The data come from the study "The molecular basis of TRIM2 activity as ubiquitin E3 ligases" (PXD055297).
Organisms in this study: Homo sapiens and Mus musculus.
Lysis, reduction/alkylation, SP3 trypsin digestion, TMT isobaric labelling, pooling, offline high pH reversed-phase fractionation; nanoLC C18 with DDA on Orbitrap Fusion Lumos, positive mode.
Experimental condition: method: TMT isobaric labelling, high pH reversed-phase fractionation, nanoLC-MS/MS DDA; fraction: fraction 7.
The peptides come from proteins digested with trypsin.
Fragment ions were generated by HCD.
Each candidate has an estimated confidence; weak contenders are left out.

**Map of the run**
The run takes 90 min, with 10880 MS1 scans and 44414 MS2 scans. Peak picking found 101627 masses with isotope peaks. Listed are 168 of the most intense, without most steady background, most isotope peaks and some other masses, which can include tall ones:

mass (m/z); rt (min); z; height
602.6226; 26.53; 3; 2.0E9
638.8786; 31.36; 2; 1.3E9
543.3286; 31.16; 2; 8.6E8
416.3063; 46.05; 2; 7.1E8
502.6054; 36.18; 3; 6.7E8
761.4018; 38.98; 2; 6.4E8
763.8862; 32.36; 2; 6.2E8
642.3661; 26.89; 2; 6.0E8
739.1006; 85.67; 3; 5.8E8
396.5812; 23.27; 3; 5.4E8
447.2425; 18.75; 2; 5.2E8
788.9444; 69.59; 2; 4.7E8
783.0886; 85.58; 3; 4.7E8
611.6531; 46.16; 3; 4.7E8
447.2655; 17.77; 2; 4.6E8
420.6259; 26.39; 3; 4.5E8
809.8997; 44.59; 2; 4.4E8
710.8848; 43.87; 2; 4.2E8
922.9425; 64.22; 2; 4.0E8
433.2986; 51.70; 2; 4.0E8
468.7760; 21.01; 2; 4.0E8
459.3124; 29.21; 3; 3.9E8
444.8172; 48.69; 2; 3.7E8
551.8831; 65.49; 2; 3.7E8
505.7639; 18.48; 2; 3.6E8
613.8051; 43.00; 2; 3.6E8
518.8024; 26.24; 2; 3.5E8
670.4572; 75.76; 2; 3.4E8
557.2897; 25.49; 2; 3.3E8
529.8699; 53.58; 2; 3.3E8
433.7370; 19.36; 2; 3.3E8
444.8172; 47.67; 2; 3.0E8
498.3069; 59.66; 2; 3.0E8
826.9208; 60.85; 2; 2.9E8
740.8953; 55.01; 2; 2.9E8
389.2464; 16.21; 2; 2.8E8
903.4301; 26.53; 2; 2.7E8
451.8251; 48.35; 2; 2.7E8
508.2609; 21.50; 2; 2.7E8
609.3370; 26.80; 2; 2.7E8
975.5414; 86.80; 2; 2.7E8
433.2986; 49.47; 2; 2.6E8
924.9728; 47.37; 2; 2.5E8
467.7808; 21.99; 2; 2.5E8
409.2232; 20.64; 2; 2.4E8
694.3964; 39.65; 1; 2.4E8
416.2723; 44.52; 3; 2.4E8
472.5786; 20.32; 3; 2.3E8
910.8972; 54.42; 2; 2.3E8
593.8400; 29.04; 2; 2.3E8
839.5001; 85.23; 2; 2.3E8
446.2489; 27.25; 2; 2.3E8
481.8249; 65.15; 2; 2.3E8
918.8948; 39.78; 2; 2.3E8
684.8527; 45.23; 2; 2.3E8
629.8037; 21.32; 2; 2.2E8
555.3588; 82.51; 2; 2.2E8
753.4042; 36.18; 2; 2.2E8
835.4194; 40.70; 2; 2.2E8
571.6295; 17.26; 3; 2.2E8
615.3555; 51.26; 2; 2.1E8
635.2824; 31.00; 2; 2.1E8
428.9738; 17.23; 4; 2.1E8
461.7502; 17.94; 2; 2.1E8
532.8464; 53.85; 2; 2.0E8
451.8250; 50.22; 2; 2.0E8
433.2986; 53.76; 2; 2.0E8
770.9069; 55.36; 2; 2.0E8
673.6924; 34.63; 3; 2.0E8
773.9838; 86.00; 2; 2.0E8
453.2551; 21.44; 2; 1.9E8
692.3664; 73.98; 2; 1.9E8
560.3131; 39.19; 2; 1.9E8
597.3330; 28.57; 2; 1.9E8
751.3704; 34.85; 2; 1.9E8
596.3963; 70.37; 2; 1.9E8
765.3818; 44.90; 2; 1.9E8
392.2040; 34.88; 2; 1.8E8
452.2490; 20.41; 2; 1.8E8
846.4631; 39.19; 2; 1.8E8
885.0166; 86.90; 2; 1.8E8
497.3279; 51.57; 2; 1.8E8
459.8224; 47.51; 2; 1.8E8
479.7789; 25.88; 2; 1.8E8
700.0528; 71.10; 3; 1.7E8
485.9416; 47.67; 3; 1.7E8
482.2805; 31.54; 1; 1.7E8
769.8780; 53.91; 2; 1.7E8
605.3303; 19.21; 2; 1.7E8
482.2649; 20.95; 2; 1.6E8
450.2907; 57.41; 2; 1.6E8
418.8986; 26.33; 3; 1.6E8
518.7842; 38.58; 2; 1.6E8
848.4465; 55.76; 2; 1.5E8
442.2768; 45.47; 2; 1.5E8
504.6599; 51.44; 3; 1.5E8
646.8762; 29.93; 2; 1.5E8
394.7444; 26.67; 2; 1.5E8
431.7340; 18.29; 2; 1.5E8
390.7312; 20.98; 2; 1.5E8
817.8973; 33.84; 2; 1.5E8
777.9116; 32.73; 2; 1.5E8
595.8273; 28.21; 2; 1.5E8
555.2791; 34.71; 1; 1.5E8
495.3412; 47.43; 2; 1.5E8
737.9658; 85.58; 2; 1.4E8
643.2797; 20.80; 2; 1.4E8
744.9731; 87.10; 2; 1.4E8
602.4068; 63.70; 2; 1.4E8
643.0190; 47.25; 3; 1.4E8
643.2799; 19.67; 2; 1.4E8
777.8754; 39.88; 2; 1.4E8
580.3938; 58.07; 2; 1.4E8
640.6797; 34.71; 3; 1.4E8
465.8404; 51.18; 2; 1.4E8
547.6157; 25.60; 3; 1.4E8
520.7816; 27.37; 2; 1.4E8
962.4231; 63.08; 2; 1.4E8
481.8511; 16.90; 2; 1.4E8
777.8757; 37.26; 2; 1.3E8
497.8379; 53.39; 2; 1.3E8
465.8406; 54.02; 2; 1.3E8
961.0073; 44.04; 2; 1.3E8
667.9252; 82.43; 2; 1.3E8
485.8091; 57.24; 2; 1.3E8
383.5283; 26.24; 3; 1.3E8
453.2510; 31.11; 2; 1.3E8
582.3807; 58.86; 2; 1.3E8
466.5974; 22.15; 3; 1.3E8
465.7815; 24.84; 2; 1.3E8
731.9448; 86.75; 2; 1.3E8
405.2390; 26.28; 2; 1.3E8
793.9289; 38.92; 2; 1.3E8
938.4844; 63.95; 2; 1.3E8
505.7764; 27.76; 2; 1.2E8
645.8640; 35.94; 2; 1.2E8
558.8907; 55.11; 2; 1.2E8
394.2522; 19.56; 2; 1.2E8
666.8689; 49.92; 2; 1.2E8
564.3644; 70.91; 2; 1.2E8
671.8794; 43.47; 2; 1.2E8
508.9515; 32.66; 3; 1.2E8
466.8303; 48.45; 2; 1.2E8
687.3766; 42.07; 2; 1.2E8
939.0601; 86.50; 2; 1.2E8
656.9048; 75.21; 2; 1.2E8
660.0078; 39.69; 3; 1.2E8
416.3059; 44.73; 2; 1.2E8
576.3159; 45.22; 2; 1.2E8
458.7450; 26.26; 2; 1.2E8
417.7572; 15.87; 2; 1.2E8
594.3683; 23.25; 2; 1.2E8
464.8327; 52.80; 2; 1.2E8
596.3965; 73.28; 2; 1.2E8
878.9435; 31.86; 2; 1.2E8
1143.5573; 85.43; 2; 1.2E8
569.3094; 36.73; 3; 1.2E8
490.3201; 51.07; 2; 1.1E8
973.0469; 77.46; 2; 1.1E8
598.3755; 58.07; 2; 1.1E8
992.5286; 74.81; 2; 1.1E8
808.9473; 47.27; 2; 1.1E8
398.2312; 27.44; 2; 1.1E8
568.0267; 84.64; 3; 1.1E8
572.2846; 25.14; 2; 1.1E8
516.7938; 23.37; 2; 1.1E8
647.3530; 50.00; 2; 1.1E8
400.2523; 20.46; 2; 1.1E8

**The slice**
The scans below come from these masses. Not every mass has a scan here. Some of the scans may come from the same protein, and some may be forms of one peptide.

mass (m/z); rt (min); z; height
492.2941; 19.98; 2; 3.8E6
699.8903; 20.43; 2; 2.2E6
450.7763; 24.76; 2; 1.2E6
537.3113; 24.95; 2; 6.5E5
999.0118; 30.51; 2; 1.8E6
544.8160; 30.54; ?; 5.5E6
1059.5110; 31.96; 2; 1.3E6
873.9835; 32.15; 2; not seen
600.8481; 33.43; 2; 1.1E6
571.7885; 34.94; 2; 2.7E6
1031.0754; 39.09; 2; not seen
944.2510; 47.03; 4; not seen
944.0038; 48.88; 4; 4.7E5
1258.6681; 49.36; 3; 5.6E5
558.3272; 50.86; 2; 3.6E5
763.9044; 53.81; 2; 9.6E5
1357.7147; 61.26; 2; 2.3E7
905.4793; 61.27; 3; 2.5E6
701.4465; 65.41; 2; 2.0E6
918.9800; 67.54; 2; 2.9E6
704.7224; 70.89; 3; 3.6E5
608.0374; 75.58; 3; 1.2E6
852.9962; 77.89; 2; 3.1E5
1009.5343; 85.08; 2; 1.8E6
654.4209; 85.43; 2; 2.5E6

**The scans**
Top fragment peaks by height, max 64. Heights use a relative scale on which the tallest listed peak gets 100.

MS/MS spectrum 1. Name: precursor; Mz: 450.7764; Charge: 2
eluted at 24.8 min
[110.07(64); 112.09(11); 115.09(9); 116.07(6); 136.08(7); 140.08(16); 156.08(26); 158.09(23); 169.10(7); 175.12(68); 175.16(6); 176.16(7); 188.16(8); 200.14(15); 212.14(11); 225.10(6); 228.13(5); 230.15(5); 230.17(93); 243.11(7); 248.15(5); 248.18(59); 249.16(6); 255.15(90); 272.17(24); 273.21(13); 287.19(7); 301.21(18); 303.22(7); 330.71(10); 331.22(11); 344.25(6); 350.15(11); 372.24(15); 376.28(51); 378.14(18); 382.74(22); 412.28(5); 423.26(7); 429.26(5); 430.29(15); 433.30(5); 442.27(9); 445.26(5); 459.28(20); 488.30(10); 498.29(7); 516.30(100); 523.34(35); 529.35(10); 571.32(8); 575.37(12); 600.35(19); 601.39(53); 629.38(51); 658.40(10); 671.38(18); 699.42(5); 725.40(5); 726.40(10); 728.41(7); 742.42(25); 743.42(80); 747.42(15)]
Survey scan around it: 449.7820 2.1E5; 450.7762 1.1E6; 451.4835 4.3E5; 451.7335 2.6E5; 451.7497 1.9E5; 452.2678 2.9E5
Suggested sequence: (tmt)-AASGLPR 95%
Source protein: Selenocysteine lyase (Scly, Q9JLI6) (or a close relative)
Ion assignments: y1 at 175.12, y2 at 272.17, y4 at 442.27, y6 at 600.35, b1 at 301.21, b2 at 372.24, b3 at 459.28, b4 at 516.30, b5 at 629.38, y1-NH3 at 158.09, y2-NH3 at 255.15, b4-H2O at 498.29, a1 at 273.21, a2 at 344.25, a4 at 488.30, a5 at 601.39, immonium R-NH3 at 112.09, intact tag at 230.17

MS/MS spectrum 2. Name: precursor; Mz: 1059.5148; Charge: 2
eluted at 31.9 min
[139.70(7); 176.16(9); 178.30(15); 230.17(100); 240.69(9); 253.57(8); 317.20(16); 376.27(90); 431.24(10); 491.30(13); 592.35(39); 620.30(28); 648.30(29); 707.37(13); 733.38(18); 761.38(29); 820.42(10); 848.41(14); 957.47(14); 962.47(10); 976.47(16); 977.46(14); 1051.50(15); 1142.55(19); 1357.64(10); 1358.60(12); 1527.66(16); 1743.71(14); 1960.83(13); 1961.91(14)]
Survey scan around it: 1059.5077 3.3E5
Suggested sequence: (tmt)-SGGGC(cam)ISQGQSYDTDK(tmt) 99%
Source protein: Ketosamine-3-kinase (Fn3krp, Q8K274)
Ion assignments: y1 at 376.27, y2 at 491.30, y3 at 592.35, y4 at 707.37, y6 at 957.47, y8 at 1142.55, y10 at 1357.64, b1 at 317.20, b3 at 431.24, b5 at 648.30, b6 at 761.38, b7 at 848.41, b8 at 976.47, a5 at 620.30, a6 at 733.38, a7 at 820.42, intact tag at 230.17

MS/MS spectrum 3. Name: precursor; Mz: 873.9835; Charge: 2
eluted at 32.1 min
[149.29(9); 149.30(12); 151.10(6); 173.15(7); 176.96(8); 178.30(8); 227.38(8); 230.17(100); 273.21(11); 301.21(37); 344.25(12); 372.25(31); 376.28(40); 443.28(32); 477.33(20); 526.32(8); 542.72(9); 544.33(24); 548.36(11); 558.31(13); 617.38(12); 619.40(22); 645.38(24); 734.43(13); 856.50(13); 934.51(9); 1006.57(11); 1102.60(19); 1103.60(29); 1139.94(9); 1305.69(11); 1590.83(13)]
Suggested sequence: (tmt)-AAATTPAAEDAATK(tmt) 99%
Source protein: Neuromodulin (Gap43, P06837)
Ion assignments: y1 at 376.28, y2 at 477.33, y3 at 548.36, y4 at 619.40, y5 at 734.43, y7 at 934.51, y9 at 1102.60, b1 at 301.21, b2 at 372.25, b3 at 443.28, b4 at 544.33, b5 at 645.38, b4-H2O at 526.32, a1 at 273.21, a2 at 344.25, a5 at 617.38, intact tag at 230.17

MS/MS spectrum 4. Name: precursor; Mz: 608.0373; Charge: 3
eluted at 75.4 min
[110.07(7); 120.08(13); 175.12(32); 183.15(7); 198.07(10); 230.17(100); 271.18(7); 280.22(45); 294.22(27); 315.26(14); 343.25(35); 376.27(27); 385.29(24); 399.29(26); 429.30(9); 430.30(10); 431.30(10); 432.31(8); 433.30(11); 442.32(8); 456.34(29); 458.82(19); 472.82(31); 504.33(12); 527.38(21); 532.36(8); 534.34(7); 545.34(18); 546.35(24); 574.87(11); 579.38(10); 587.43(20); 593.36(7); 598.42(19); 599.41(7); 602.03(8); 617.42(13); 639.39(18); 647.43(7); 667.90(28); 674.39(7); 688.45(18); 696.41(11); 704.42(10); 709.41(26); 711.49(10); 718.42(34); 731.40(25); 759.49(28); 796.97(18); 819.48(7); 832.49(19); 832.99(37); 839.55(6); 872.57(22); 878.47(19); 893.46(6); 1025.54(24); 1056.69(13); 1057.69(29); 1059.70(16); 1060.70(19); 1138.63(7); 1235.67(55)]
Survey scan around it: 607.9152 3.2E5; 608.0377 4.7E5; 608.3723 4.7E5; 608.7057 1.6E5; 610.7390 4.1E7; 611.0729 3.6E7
Suggested sequence: (tmt)-K(tmt)PLFFGEGTVLR 99%
Source protein: Cytosolic purine 5'-nucleotidase (Nt5c2, Q3V1L4)
Ion assignments: y1 at 175.12, y5 at 545.34, y6 at 674.39, y7 at 731.40, y8 at 878.47, y9 at 1025.54, y10 at 1138.63, y11 at 1235.67, b1 at 587.43, b1 2+ at 294.22, b3 2+ at 399.29, b4 2+ at 472.82, b5 2+ at 546.35, b6 2+ at 574.87, b7 2+ at 639.39, b8 2+ at 667.90, b9 2+ at 718.42, y2-NH3 at 271.18, b9-H2O 2+ at 709.41, p-H2O 3+ at 602.03, immonium F at 120.08, intact tag at 230.17

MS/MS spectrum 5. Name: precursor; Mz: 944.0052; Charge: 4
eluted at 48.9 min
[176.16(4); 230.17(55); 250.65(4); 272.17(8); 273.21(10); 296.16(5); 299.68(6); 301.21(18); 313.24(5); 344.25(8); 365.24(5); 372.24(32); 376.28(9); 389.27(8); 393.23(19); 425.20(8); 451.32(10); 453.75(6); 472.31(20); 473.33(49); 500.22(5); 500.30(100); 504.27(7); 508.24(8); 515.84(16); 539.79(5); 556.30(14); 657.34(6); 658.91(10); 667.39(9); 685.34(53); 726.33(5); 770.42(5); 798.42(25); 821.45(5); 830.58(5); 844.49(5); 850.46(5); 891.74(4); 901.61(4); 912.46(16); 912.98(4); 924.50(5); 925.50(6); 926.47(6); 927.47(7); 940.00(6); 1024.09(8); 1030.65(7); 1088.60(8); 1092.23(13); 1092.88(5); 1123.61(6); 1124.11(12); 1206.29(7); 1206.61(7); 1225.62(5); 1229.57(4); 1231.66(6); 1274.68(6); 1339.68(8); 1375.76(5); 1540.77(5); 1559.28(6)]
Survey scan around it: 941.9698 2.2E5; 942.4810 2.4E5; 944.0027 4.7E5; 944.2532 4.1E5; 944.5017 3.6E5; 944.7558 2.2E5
Suggested sequence: (tmt)-AAQPPTETAESSQAEEEK(tmt)DAVDEAK(tmt)PK(tmt) 90%
Source protein: Neuromodulin (Gap43, P06837)
Ion assignments: y1 at 376.28, y2 at 473.33, y3 at 830.58, y4 at 901.61, y4 2+ at 451.32, y5 at 1030.65, y5 2+ at 515.84, y14 2+ at 1123.61, y17 2+ at 1274.68, b1 at 301.21, b2 at 372.24, b3 at 500.30, b7 at 924.50, b10 at 1225.62, a1 at 273.21, a2 at 344.25, a3 at 472.31, int. PPT at 296.16, int. PPTE at 425.20, intact tag at 230.17, b7 iso1 at 925.50, y14 2+ iso1 at 1124.11

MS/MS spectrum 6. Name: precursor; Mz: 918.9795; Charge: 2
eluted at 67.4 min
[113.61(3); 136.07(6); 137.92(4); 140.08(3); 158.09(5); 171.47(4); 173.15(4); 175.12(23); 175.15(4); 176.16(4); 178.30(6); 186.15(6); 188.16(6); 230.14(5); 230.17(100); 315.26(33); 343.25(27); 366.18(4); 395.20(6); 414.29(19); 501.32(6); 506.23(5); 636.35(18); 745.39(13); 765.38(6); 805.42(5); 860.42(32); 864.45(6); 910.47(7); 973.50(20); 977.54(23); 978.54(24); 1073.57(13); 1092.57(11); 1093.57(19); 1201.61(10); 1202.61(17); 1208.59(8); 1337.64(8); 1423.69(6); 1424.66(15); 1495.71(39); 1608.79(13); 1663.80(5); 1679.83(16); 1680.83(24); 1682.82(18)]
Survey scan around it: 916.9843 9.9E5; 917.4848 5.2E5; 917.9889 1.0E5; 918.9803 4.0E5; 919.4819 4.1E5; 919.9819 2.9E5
Suggested sequence: (tmt)-IASEDDLVEIQGYR 99%
Source protein: Mitofusin-1 (Mfn1, Q811U4)
Ion assignments: y1 at 175.12, y3 at 395.20, y5 at 636.35, y6 at 765.38, y7 at 864.45, y8 at 977.54, y9 at 1092.57, y12 at 1423.69, b1 at 343.25, b2 at 414.29, b3 at 501.32, b5 at 745.39, b6 at 860.42, b7 at 973.50, b9 at 1201.61, y1-NH3 at 158.09, y4-NH3 at 506.23, a1 at 315.26, p-NH3 2+ at 910.47, immonium Y at 136.07, intact tag at 230.17, y8 iso1 at 978.54

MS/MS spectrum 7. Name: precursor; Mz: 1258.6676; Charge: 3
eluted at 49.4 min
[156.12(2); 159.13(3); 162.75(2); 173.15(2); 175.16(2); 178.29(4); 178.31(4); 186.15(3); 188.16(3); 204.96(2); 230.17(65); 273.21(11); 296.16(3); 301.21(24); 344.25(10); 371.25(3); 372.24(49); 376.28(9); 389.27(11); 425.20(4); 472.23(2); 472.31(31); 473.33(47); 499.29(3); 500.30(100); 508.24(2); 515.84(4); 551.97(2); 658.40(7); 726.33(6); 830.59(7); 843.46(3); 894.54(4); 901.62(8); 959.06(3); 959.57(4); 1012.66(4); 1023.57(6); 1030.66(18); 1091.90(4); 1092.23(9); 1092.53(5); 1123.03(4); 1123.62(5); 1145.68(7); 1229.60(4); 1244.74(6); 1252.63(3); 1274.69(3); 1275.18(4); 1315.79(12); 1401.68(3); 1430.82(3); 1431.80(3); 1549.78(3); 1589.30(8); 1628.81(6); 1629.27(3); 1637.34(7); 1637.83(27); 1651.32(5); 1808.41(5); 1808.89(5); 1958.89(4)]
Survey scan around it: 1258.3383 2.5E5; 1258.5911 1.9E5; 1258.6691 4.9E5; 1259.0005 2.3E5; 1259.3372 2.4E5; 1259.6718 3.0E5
Suggested sequence: (tmt)-AAQPPTETAESSQAEEEK(tmt)DAVDEAK(tmt)PK(tmt) isolated at M+1 95%
Source protein: Neuromodulin (Gap43, P06837)
Ion assignments: y1 at 376.28, y2 at 473.33, y3 at 830.59, y4 at 901.62, y5 at 1030.66, y5 2+ at 515.84, y6 at 1145.68, y7 at 1244.74, y8 at 1315.79, y8 2+ at 658.40, y9 at 1430.82, y10 2+ at 894.54, y11 2+ at 959.06, y12 2+ at 1023.57, y14 2+ at 1123.62, y17 2+ at 1274.69, y24 2+ at 1637.34, y24 3+ at 1091.90, b1 at 301.21, b2 at 372.24, b3 at 500.30, b19 2+ at 1229.60, y5-H2O at 1012.66, y24-NH3 2+ at 1628.81, a1 at 273.21, a2 at 344.25, a3 at 472.31, int. PPT at 296.16, int. PPTE at 425.20, intact tag at 230.17, y11 2+ iso1 at 959.57, y24 3+ iso1 at 1092.23, y24 2+ iso1 at 1637.83

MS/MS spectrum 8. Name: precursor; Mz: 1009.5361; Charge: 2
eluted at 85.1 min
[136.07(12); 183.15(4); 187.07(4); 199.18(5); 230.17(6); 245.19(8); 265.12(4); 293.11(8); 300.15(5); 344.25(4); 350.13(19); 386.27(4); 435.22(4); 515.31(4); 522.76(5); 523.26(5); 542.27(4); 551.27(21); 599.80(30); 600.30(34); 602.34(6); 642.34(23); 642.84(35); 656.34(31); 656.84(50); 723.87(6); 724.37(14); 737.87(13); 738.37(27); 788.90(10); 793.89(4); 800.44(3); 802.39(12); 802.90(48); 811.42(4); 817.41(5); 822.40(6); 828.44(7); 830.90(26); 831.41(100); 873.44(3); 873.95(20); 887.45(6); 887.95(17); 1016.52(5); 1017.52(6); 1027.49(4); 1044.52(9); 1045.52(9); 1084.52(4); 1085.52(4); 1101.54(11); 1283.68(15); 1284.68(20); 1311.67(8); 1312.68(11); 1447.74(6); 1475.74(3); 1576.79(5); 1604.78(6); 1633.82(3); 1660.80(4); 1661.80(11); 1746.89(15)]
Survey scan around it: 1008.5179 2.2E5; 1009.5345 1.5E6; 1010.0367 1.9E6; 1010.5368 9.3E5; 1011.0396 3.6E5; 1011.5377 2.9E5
Suggested sequence: (tmt)-RESPESEGPIYEGLIL 99%
Source protein: Vacuolar protein sorting-associated protein 35 (Vps35, Q9EQH3)
Ion assignments: y2 at 245.19, b1 at 386.27, b2 at 515.31, b3 at 602.34, b5 at 828.44, b7 at 1044.52, b8 at 1101.54, b8 2+ at 551.27, b9 2+ at 599.80, b10 at 1311.67, b10 2+ at 656.34, b11 2+ at 737.87, b12 2+ at 802.39, b13 at 1660.80, b13 2+ at 830.90, b14 2+ at 887.45, b5-NH3 at 811.42, b7-NH3 at 1027.49, b8-NH3 at 1084.52, b8-H2O 2+ at 542.27, a5 at 800.44, a7 at 1016.52, a10 at 1283.68, int. EGL at 300.15, int. YEG at 350.13, immonium Y at 136.07, intact tag at 230.17, b9 2+ iso1 at 600.30, b10 2+ iso1 at 656.84, a7 iso1 at 1017.52, b7 iso1 at 1045.52, b8-NH3 iso1 at 1085.52, a10 iso1 at 1284.68, b10 iso1 at 1312.68

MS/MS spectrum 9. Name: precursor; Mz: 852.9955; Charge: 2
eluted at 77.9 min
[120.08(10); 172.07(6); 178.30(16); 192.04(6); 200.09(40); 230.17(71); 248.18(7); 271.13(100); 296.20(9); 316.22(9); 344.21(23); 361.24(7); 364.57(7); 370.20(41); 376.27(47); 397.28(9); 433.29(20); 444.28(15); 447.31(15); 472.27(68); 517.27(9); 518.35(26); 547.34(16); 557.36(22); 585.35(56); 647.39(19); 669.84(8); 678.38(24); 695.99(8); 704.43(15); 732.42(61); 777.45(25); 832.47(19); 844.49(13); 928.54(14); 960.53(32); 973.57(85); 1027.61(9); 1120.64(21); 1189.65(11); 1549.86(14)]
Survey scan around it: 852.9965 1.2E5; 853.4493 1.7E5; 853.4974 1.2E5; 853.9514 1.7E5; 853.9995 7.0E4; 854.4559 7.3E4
Suggested sequence: (tmt)-NQLFPVVMNGK(tmt) 99%
Source protein: DNA (cytosine-5)-methyltransferase 3B (Dnmt3b, O88509) (or a close relative)
Ion assignments: y1 at 376.27, y2 at 433.29, y3 at 547.34, y4 at 678.38, y5 at 777.45, y7 at 973.57, y8 at 1120.64, b1 at 344.21, b2 at 472.27, b3 at 585.35, b4 at 732.42, b6 at 928.54, b7 at 1027.61, a1 at 316.22, a3 at 557.36, a4 at 704.43, p-NH3 2+ at 844.49, int. NG at 172.07, int. PVV at 296.20, immonium F at 120.08, intact tag at 230.17

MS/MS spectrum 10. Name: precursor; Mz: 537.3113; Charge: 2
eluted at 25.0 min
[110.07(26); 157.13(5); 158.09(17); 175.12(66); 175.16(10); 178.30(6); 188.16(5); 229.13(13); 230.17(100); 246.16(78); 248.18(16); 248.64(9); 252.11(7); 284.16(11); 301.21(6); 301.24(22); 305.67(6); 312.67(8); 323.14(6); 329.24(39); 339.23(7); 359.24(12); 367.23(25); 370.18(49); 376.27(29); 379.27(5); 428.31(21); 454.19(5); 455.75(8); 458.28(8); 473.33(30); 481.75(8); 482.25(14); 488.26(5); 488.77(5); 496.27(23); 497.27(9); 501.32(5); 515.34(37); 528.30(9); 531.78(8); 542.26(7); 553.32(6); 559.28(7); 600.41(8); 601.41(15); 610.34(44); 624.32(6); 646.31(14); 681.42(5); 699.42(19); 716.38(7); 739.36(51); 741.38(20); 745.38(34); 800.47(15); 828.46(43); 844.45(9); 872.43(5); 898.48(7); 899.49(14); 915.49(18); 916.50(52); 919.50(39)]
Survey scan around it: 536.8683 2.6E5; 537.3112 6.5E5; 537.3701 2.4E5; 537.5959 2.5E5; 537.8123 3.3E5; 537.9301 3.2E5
Suggested sequence: (tmt)-VVSPSEAR 98%
Source protein: Mitofusin-1 (Mfn1, Q811U4)
Ion assignments: y1 at 175.12, y2 at 246.16, y5 at 559.28, y6 at 646.31, y7 at 745.38, b1 at 329.24, b2 at 428.31, b3 at 515.34, b5 at 699.42, b6 at 828.46, y1-NH3 at 158.09, y2-NH3 at 229.13, y5-NH3 at 542.26, b5-H2O at 681.42, a1 at 301.24, a6 at 800.47, p-H2O 2+ at 528.30, int. VSP at 284.16, intact tag at 230.17

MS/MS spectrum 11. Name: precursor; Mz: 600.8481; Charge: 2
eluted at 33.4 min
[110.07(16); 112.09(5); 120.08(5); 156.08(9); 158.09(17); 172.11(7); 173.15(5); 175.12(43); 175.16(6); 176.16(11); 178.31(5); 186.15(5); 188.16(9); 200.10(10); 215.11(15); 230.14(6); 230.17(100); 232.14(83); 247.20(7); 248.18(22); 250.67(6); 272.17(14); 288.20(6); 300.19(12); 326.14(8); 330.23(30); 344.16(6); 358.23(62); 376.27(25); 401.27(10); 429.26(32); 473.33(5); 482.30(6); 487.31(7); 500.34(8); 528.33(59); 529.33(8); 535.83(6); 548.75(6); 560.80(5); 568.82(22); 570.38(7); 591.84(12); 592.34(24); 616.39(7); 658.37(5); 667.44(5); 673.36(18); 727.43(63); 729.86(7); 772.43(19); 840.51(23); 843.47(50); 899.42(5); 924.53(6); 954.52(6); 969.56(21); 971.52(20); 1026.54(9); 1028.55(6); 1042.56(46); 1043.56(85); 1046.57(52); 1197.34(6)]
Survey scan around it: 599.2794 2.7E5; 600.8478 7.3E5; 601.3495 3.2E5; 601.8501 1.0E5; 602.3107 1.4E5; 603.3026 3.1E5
Suggested sequence: (tmt)-QAVAQLEGR 99%
Source protein: Selenocysteine lyase (Scly, Q9JLI6)
Ion assignments: y1 at 175.12, y2 at 232.14, y6 at 673.36, y7 at 772.43, y8 at 843.47, b1 at 358.23, b2 at 429.26, b3 at 528.33, b5 at 727.43, b6 at 840.51, b7 at 969.56, y1-NH3 at 158.09, y2-NH3 at 215.11, y3-NH3 at 344.16, a1 at 330.23, a2 at 401.27, a3 at 500.34, p-H2O 2+ at 591.84, p-NH3 2+ at 592.34, int. AQ-CO at 172.11, int. AQ at 200.10, immonium R-NH3 at 112.09, intact tag at 230.17

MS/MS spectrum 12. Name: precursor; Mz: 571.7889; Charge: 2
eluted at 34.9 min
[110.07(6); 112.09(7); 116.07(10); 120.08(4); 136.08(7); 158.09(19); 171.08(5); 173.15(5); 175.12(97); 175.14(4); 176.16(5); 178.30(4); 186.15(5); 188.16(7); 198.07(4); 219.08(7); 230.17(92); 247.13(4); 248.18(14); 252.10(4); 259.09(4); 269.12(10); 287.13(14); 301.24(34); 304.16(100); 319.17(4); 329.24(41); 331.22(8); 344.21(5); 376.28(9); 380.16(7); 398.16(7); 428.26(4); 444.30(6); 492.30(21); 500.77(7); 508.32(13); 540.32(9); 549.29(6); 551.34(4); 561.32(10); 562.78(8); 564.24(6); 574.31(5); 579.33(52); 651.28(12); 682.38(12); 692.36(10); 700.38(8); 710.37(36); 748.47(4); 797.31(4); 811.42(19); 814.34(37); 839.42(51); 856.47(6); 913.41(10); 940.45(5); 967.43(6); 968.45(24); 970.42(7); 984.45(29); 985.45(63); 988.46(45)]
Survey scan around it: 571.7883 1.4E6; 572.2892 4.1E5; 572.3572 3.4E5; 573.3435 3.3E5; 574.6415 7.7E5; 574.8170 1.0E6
Suggested sequence: (tmt)-VYSMEER 99%
Source protein: Mitofusin-1 (Mfn1, Q811U4)
Ion assignments: y1 at 175.12, y2 at 304.16, y5 at 651.28, y6 at 814.34, b1 at 329.24, b2 at 492.30, b3 at 579.33, b4 at 710.37, b5 at 839.42, b6 at 968.45, y1-NH3 at 158.09, y2-NH3 at 287.13, y6-NH3 at 797.31, b3-H2O at 561.32, b4-H2O at 692.36, a1 at 301.24, a3 at 551.34, a4 at 682.38, a5 at 811.42, a6 at 940.45, p-H2O 2+ at 562.78, int. SM at 219.08, int. EE at 259.09, immonium R-NH3 at 112.09, immonium Y at 136.08, intact tag at 230.17

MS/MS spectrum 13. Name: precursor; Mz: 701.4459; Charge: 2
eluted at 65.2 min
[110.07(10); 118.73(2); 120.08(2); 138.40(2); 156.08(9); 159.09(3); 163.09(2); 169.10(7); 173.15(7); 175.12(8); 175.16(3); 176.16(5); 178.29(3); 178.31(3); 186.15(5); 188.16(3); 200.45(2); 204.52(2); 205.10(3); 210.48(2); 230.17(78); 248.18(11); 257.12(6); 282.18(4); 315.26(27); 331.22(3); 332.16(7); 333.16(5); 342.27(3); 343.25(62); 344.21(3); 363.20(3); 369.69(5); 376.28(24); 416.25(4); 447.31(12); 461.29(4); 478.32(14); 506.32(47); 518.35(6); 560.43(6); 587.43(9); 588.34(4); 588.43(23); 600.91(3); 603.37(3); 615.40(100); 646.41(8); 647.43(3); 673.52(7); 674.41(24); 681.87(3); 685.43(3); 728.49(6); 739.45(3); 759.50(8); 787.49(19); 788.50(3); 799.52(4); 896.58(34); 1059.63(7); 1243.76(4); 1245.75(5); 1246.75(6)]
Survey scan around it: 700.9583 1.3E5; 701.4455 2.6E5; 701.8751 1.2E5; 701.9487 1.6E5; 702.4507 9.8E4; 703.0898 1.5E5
Suggested sequence: (tmt)-LYPAIPAAK(tmt) 99%
Source protein: DNA (cytosine-5)-methyltransferase 3B (Dnmt3b, O88509) (or a close relative)
Ion assignments: y1 at 376.28, y2 at 447.31, y3 at 518.35, y4 at 615.40, y5 at 728.49, y6 at 799.52, y7 at 896.58, y8 at 1059.63, b1 at 343.25, b2 at 506.32, b3 at 603.37, b4 at 674.41, b5 at 787.49, a1 at 315.26, a2 at 478.32, a4 at 646.41, a5 at 759.50, int. PA at 169.10, int. PAI at 282.18, int. YPA at 332.16, intact tag at 230.17

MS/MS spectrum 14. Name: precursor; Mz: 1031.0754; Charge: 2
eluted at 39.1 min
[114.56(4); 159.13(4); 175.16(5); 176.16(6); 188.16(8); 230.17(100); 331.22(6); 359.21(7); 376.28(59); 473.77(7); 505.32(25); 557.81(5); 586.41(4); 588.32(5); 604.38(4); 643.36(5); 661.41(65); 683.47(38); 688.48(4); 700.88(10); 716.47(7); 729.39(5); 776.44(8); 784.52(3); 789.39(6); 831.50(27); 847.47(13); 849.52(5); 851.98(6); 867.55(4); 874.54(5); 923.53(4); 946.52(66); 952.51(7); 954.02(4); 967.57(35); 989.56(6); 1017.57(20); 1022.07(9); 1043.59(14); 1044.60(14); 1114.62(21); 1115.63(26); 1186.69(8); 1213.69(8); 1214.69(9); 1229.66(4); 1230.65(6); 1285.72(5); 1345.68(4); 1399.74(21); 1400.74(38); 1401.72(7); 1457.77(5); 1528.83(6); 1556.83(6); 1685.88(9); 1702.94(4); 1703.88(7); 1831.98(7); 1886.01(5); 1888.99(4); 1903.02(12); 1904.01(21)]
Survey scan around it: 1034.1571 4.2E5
Suggested sequence: (tmt)-EK(tmt)DDAPVADGVEK(tmt) isolated at M+1 99%
Source protein: Neuromodulin (Gap43, P06837)
Ion assignments: y1 at 376.28, y2 at 505.32, y3 at 604.38, y4 at 661.41, y5 at 776.44, y6 at 847.47, y7 2+ at 473.77, y8 at 1043.59, y10 at 1229.66, b1 at 359.21, b2 at 716.47, b3 at 831.50, b4 at 946.52, b5 at 1017.57, b6 at 1114.62, b6 2+ at 557.81, b7 at 1213.69, b9 at 1399.74, a1 at 331.22, a2 at 688.48, p-NH3 2+ at 1022.07, int. K(tmt)DD at 588.32, intact tag at 230.17, y8 iso1 at 1044.60, b6 iso1 at 1115.63, b7 iso1 at 1214.69, y10 iso1 at 1230.65, b9 iso1 at 1400.74

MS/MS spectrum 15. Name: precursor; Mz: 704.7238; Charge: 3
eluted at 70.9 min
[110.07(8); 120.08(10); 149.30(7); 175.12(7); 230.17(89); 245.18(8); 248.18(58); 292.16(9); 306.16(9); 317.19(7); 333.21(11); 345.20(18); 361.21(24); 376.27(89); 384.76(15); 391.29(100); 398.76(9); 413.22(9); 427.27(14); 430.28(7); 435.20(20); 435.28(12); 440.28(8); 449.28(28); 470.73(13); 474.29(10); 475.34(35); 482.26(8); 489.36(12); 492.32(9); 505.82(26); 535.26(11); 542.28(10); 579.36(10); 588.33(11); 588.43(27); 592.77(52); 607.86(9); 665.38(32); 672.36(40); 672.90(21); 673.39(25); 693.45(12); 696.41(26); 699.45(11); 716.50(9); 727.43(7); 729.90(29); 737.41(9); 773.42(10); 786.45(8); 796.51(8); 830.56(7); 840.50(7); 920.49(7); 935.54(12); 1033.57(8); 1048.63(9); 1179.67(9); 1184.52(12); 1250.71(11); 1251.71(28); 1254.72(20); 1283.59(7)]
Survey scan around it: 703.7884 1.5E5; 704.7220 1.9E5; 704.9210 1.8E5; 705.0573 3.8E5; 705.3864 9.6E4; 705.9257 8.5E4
Suggested sequence: (tmt)-DHTLEDEDVIQIVK(tmt) 99%
Source protein: Developmentally-regulated GTP-binding protein 1 (Drg1, P32233)
Ion assignments: y1 at 376.27, y2 at 475.34, y3 at 588.43, y4 at 716.50, b1 at 345.20, b2 at 482.26, b3 2+ at 292.16, b5 2+ at 413.22, b6 2+ at 470.73, b7 2+ at 535.26, b8 at 1184.52, b8 2+ at 592.77, b9 at 1283.59, y4-NH3 at 699.45, immonium H at 110.07, intact tag at 230.17

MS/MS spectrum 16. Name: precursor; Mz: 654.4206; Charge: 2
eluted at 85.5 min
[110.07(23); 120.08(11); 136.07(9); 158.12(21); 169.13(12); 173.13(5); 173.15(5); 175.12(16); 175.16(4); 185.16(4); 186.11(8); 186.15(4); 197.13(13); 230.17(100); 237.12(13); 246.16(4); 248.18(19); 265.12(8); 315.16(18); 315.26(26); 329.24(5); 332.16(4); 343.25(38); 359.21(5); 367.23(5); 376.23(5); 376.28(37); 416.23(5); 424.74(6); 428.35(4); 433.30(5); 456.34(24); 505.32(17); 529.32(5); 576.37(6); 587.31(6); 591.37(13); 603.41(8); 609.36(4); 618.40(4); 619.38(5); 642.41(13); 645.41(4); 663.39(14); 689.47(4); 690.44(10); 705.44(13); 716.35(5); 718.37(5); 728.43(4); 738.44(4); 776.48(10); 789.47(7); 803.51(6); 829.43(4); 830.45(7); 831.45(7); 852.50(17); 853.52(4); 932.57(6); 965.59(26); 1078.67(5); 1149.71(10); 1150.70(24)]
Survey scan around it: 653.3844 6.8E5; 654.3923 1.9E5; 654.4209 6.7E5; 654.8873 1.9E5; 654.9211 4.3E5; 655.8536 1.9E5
Suggested sequence: (tmt)-IIFSLEK(tmt) 99%
Source protein: Janus kinase and microtubule-interacting protein 2 (JAKMIP2, Q96AA8, Homo sapiens)
Ion assignments: y1 at 376.28, y2 at 505.32, y3 at 618.40, y4 at 705.44, y5 at 852.50, y6 at 965.59, b1 at 343.25, b2 at 456.34, b3 at 603.41, b4 at 690.44, b6 at 932.57, a1 at 315.26, a2 at 428.35, immonium F at 120.08, intact tag at 230.17

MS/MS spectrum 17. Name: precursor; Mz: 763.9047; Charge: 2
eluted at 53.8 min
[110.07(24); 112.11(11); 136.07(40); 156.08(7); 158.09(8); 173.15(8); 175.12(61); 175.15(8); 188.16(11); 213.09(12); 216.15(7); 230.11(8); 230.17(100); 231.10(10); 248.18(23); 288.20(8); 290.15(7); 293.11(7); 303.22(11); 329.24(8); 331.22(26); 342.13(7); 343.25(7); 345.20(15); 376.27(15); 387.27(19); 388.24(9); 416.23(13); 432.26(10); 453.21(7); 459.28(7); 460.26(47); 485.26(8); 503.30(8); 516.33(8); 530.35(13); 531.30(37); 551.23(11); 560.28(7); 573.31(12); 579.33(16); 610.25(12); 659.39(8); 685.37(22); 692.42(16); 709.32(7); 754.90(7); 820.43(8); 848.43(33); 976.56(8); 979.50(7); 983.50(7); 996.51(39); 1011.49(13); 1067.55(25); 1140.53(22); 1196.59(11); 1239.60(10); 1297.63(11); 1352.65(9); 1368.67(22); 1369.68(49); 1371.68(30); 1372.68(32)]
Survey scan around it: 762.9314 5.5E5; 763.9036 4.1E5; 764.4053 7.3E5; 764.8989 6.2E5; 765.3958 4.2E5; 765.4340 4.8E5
Suggested sequence: (tmt)-TEAPGYYEVIR 99%
Source protein: Histone acetyltransferase KAT2B (Kat2b, Q9JHD1)
Ion assignments: y1 at 175.12, y2 at 288.20, y3 at 387.27, y8 at 996.51, y9 at 1067.55, y10 at 1196.59, b1 at 331.22, b2 at 460.26, b3 at 531.30, b5 at 685.37, b6 at 848.43, b7 at 1011.49, b8 at 1140.53, b9 at 1239.60, y1-NH3 at 158.09, a1 at 303.22, a2 at 432.26, a3 at 503.30, a6 at 820.43, a7 at 983.50, p-H2O 2+ at 754.90, int. YE at 293.11, int. PGYYE at 610.25, immonium Y at 136.07, intact tag at 230.17

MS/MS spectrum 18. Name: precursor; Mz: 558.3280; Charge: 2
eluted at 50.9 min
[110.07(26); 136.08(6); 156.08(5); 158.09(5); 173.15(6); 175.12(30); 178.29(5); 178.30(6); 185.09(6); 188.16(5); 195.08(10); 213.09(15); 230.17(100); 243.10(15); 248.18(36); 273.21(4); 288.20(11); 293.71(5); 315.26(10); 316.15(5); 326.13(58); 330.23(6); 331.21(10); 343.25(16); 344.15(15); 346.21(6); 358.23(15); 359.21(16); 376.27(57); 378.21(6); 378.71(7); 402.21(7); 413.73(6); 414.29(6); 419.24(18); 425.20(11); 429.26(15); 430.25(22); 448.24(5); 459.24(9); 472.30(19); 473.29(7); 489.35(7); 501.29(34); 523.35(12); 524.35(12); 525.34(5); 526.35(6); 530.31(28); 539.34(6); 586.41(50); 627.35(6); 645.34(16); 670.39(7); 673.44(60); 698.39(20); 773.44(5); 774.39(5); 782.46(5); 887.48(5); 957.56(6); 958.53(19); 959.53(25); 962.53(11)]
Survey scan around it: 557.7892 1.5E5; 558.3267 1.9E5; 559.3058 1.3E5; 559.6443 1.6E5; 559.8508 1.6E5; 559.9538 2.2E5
Suggested sequence: (ac)-AETVSPLK(tmt) 90%
Source protein: Mitofusin-1 (Mfn1, Q811U4)
Ion assignments: y1 at 376.27, y2 at 489.35, y3 at 586.41, y4 at 673.44, b2 at 243.10, b3 at 344.15, b3-H2O at 326.13, b4-H2O at 425.20, a3 at 316.15, intact tag at 230.17

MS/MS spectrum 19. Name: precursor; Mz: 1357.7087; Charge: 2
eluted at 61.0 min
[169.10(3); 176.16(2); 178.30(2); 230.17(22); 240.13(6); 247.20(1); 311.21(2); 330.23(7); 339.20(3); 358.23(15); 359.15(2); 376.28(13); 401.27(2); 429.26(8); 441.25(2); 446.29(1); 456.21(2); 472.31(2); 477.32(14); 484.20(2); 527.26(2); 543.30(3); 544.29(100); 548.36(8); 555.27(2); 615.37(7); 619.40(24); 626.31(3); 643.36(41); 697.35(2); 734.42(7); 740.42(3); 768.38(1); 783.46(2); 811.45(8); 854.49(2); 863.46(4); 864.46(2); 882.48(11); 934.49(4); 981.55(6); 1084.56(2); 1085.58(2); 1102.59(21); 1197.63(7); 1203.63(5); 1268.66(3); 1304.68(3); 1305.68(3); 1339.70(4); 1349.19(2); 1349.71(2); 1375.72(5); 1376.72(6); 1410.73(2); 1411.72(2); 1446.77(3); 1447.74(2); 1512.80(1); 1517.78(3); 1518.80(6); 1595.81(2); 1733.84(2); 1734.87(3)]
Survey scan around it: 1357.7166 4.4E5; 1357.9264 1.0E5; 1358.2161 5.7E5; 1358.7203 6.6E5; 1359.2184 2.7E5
Against scan 3, this peptide measures about 967.45 Da heavier. Recurring here: scan 3's y1, y2, y3, y4, y5, y7 and y9. Shifted by that mass: scan 3's b1 to 1268.66 (b11 here), b2 to 1339.70 (b12 here), b3 to 1410.73 (b13 here).
Suggested sequence: (tmt)-QADVPAAVTDAAATTPAAEDAATK(tmt) 99%
Source protein: Neuromodulin (Gap43, P06837)
Ion assignments: y1 at 376.28, y2 at 477.32, y3 at 548.36, y4 at 619.40, y5 at 734.42, y6 at 863.46, y7 at 934.49, y9 at 1102.59, y10 at 1203.63, y11 at 1304.68, y12 at 1375.72, y13 at 1446.77, y14 at 1517.78, b1 at 358.23, b2 at 429.26, b3 at 544.29, b4 at 643.36, b5 at 740.42, b6 at 811.45, b7 at 882.48, b8 at 981.55, b10 at 1197.63, b11 at 1268.66, b12 at 1339.70, b13 at 1410.73, b3-NH3 at 527.26, b15-NH3 at 1595.81, a1 at 330.23, a2 at 401.27, a4 at 615.37, a6 at 783.46, a7 at 854.49, p-NH3 2+ at 1349.19, int. PA at 169.10, int. PAA at 240.13, int. VPAA at 339.20, int. TDAA at 359.15, int. PAAED at 484.20, int. PAAVTD at 555.27, intact tag at 230.17, y11 iso1 at 1305.68, y12 iso1 at 1376.72, b13 iso1 at 1411.72

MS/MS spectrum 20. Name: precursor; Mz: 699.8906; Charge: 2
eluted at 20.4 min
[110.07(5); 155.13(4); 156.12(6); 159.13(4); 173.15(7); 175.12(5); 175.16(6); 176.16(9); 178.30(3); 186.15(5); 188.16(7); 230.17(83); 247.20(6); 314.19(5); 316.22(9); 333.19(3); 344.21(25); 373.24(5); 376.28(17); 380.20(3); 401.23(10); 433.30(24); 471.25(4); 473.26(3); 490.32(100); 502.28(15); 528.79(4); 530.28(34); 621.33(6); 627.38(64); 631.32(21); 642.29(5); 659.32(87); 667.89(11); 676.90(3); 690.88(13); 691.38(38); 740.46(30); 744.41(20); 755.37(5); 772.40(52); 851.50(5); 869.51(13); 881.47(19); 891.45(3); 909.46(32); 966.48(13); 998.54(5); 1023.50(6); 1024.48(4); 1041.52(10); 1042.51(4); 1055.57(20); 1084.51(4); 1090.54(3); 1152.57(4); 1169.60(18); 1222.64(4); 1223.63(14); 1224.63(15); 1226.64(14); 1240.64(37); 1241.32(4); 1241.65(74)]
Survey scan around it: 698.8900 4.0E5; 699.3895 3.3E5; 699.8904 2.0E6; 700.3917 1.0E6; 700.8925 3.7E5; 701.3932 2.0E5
Suggested sequence: (tmt)-NGEELHGGK(tmt) 99%
Source protein: Vacuolar protein sorting-associated protein 35 (Vps35, Q9EQH3)
Ion assignments: y1 at 376.28, y2 at 433.30, y3 at 490.32, y4 at 627.38, y4 2+ at 314.19, y5 at 740.46, y6 at 869.51, y7 at 998.54, y8 at 1055.57, b1 at 344.21, b2 at 401.23, b3 at 530.28, b4 at 659.32, b5 at 772.40, b6 at 909.46, b7 at 966.48, b8 at 1023.50, y6-H2O at 851.50, b4-NH3 at 642.29, b6-H2O at 891.45, a1 at 316.22, a2 at 373.24, a3 at 502.28, a4 at 631.32, a5 at 744.41, a6 at 881.47, p-H2O 2+ at 690.88, p-NH3 2+ at 691.38, int. ELH at 380.20, immonium H at 110.07, intact tag at 230.17

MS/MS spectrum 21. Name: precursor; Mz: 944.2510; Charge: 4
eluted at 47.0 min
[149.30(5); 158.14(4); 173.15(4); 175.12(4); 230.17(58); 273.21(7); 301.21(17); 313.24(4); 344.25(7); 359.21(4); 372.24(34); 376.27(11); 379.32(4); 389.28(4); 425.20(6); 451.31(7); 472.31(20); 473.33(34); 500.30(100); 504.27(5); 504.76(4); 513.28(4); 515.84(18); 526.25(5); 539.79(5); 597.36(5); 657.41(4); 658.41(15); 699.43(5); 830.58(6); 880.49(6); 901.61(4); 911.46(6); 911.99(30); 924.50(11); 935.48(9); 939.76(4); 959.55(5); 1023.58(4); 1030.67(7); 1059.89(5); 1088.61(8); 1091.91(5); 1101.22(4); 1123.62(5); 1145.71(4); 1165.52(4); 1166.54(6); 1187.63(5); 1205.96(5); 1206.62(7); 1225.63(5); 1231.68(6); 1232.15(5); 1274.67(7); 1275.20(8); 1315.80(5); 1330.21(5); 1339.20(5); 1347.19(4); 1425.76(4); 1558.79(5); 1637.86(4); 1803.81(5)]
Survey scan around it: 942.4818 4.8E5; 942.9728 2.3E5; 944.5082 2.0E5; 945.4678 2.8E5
Suggested sequence: (tmt)-AAQPPTETAESSQAEEEK(tmt)DAVDEAK(tmt)PK(tmt) isolated at M+1 85%
Source protein: Neuromodulin (Gap43, P06837)
Ion assignments: y1 at 376.27, y2 at 473.33, y3 at 830.58, y4 at 901.61, y4 2+ at 451.31, y5 at 1030.67, y5 2+ at 515.84, y6 at 1145.71, y8 at 1315.80, y8 2+ at 658.41, y12 2+ at 1023.58, y14 2+ at 1123.62, y17 2+ at 1274.67, y18 2+ at 1339.20, y24 3+ at 1091.91, b1 at 301.21, b2 at 372.24, b3 at 500.30, b4 at 597.36, b7 at 924.50, b10 at 1225.63, y18-H2O 2+ at 1330.21, a1 at 273.21, a2 at 344.25, a3 at 472.31, p-NH3 4+ at 939.76, int. PPTE at 425.20, int. PPTET at 526.25, intact tag at 230.17

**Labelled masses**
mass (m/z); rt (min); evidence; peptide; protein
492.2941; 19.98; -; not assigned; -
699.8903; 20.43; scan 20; (tmt)-NGEELHGGK(tmt); Vps35
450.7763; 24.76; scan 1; (tmt)-AASGLPR; Scly (or a close relative)
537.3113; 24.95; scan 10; (tmt)-VVSPSEAR; Mfn1
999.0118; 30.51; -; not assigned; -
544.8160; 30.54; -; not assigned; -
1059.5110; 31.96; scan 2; (tmt)-SGGGC(cam)ISQGQSYDTDK(tmt); Fn3krp
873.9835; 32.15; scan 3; (tmt)-AAATTPAAEDAATK(tmt); Gap43
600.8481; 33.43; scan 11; (tmt)-QAVAQLEGR; Scly
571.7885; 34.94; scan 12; (tmt)-VYSMEER; Mfn1
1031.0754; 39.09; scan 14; (tmt)-EK(tmt)DDAPVADGVEK(tmt) isolated at M+1; Gap43
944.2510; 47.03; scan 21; (tmt)-AAQPPTETAESSQAEEEK(tmt)DAVDEAK(tmt)PK(tmt) isolated at M+1; Gap43
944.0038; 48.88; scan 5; (tmt)-AAQPPTETAESSQAEEEK(tmt)DAVDEAK(tmt)PK(tmt); Gap43
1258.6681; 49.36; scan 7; (tmt)-AAQPPTETAESSQAEEEK(tmt)DAVDEAK(tmt)PK(tmt) isolated at M+1; Gap43
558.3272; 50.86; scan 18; (ac)-AETVSPLK(tmt); Mfn1
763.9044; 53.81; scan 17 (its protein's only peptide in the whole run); (tmt)-TEAPGYYEVIR; Kat2b (rests on one peptide)
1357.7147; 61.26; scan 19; (tmt)-QADVPAAVTDAAATTPAAEDAATK(tmt); Gap43
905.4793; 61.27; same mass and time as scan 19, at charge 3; (tmt)-QADVPAAVTDAAATTPAAEDAATK(tmt); Gap43
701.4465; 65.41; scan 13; (tmt)-LYPAIPAAK(tmt); Dnmt3b (or a close relative)
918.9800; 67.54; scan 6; (tmt)-IASEDDLVEIQGYR; Mfn1
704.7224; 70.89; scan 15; (tmt)-DHTLEDEDVIQIVK(tmt); Drg1
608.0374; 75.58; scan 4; (tmt)-K(tmt)PLFFGEGTVLR; Nt5c2
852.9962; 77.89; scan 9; (tmt)-NQLFPVVMNGK(tmt); Dnmt3b (or a close relative)
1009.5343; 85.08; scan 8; (tmt)-RESPESEGPIYEGLIL; Vps35
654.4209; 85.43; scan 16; (tmt)-IIFSLEK(tmt); JAKMIP2

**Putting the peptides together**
- Scans 1 and 11: 2 peptides of Selenocysteine lyase (Scly, Q9JLI6). These scans cover residues 209-215 and 423-431 of its 432 residues. 1 of the peptides could also come from a close relative.
- Scans 3, 5, 7, 14, 19 and 21: 4 peptides of Neuromodulin (Gap43, P06837). These scans cover residues 68-80 and 158-208 of its 227 residues.
- Scans 6, 10, 12 and 18: 4 peptides of Mitofusin-1 (Mfn1, Q811U4). These scans cover residues 2-9, 48-61, 270-277 and 367-373 of its 741 residues.
- Scans 8 and 20: 2 peptides of Vacuolar protein sorting-associated protein 35 (Vps35, Q9EQH3). These scans cover residues 686-694 and 781-796 of its 796 residues.
- Scans 9 and 13: 2 peptides of DNA (cytosine-5)-methyltransferase 3B (Dnmt3b, O88509). These scans cover residues 569-577 and 792-802 of its 859 residues. Each could also come from a close relative.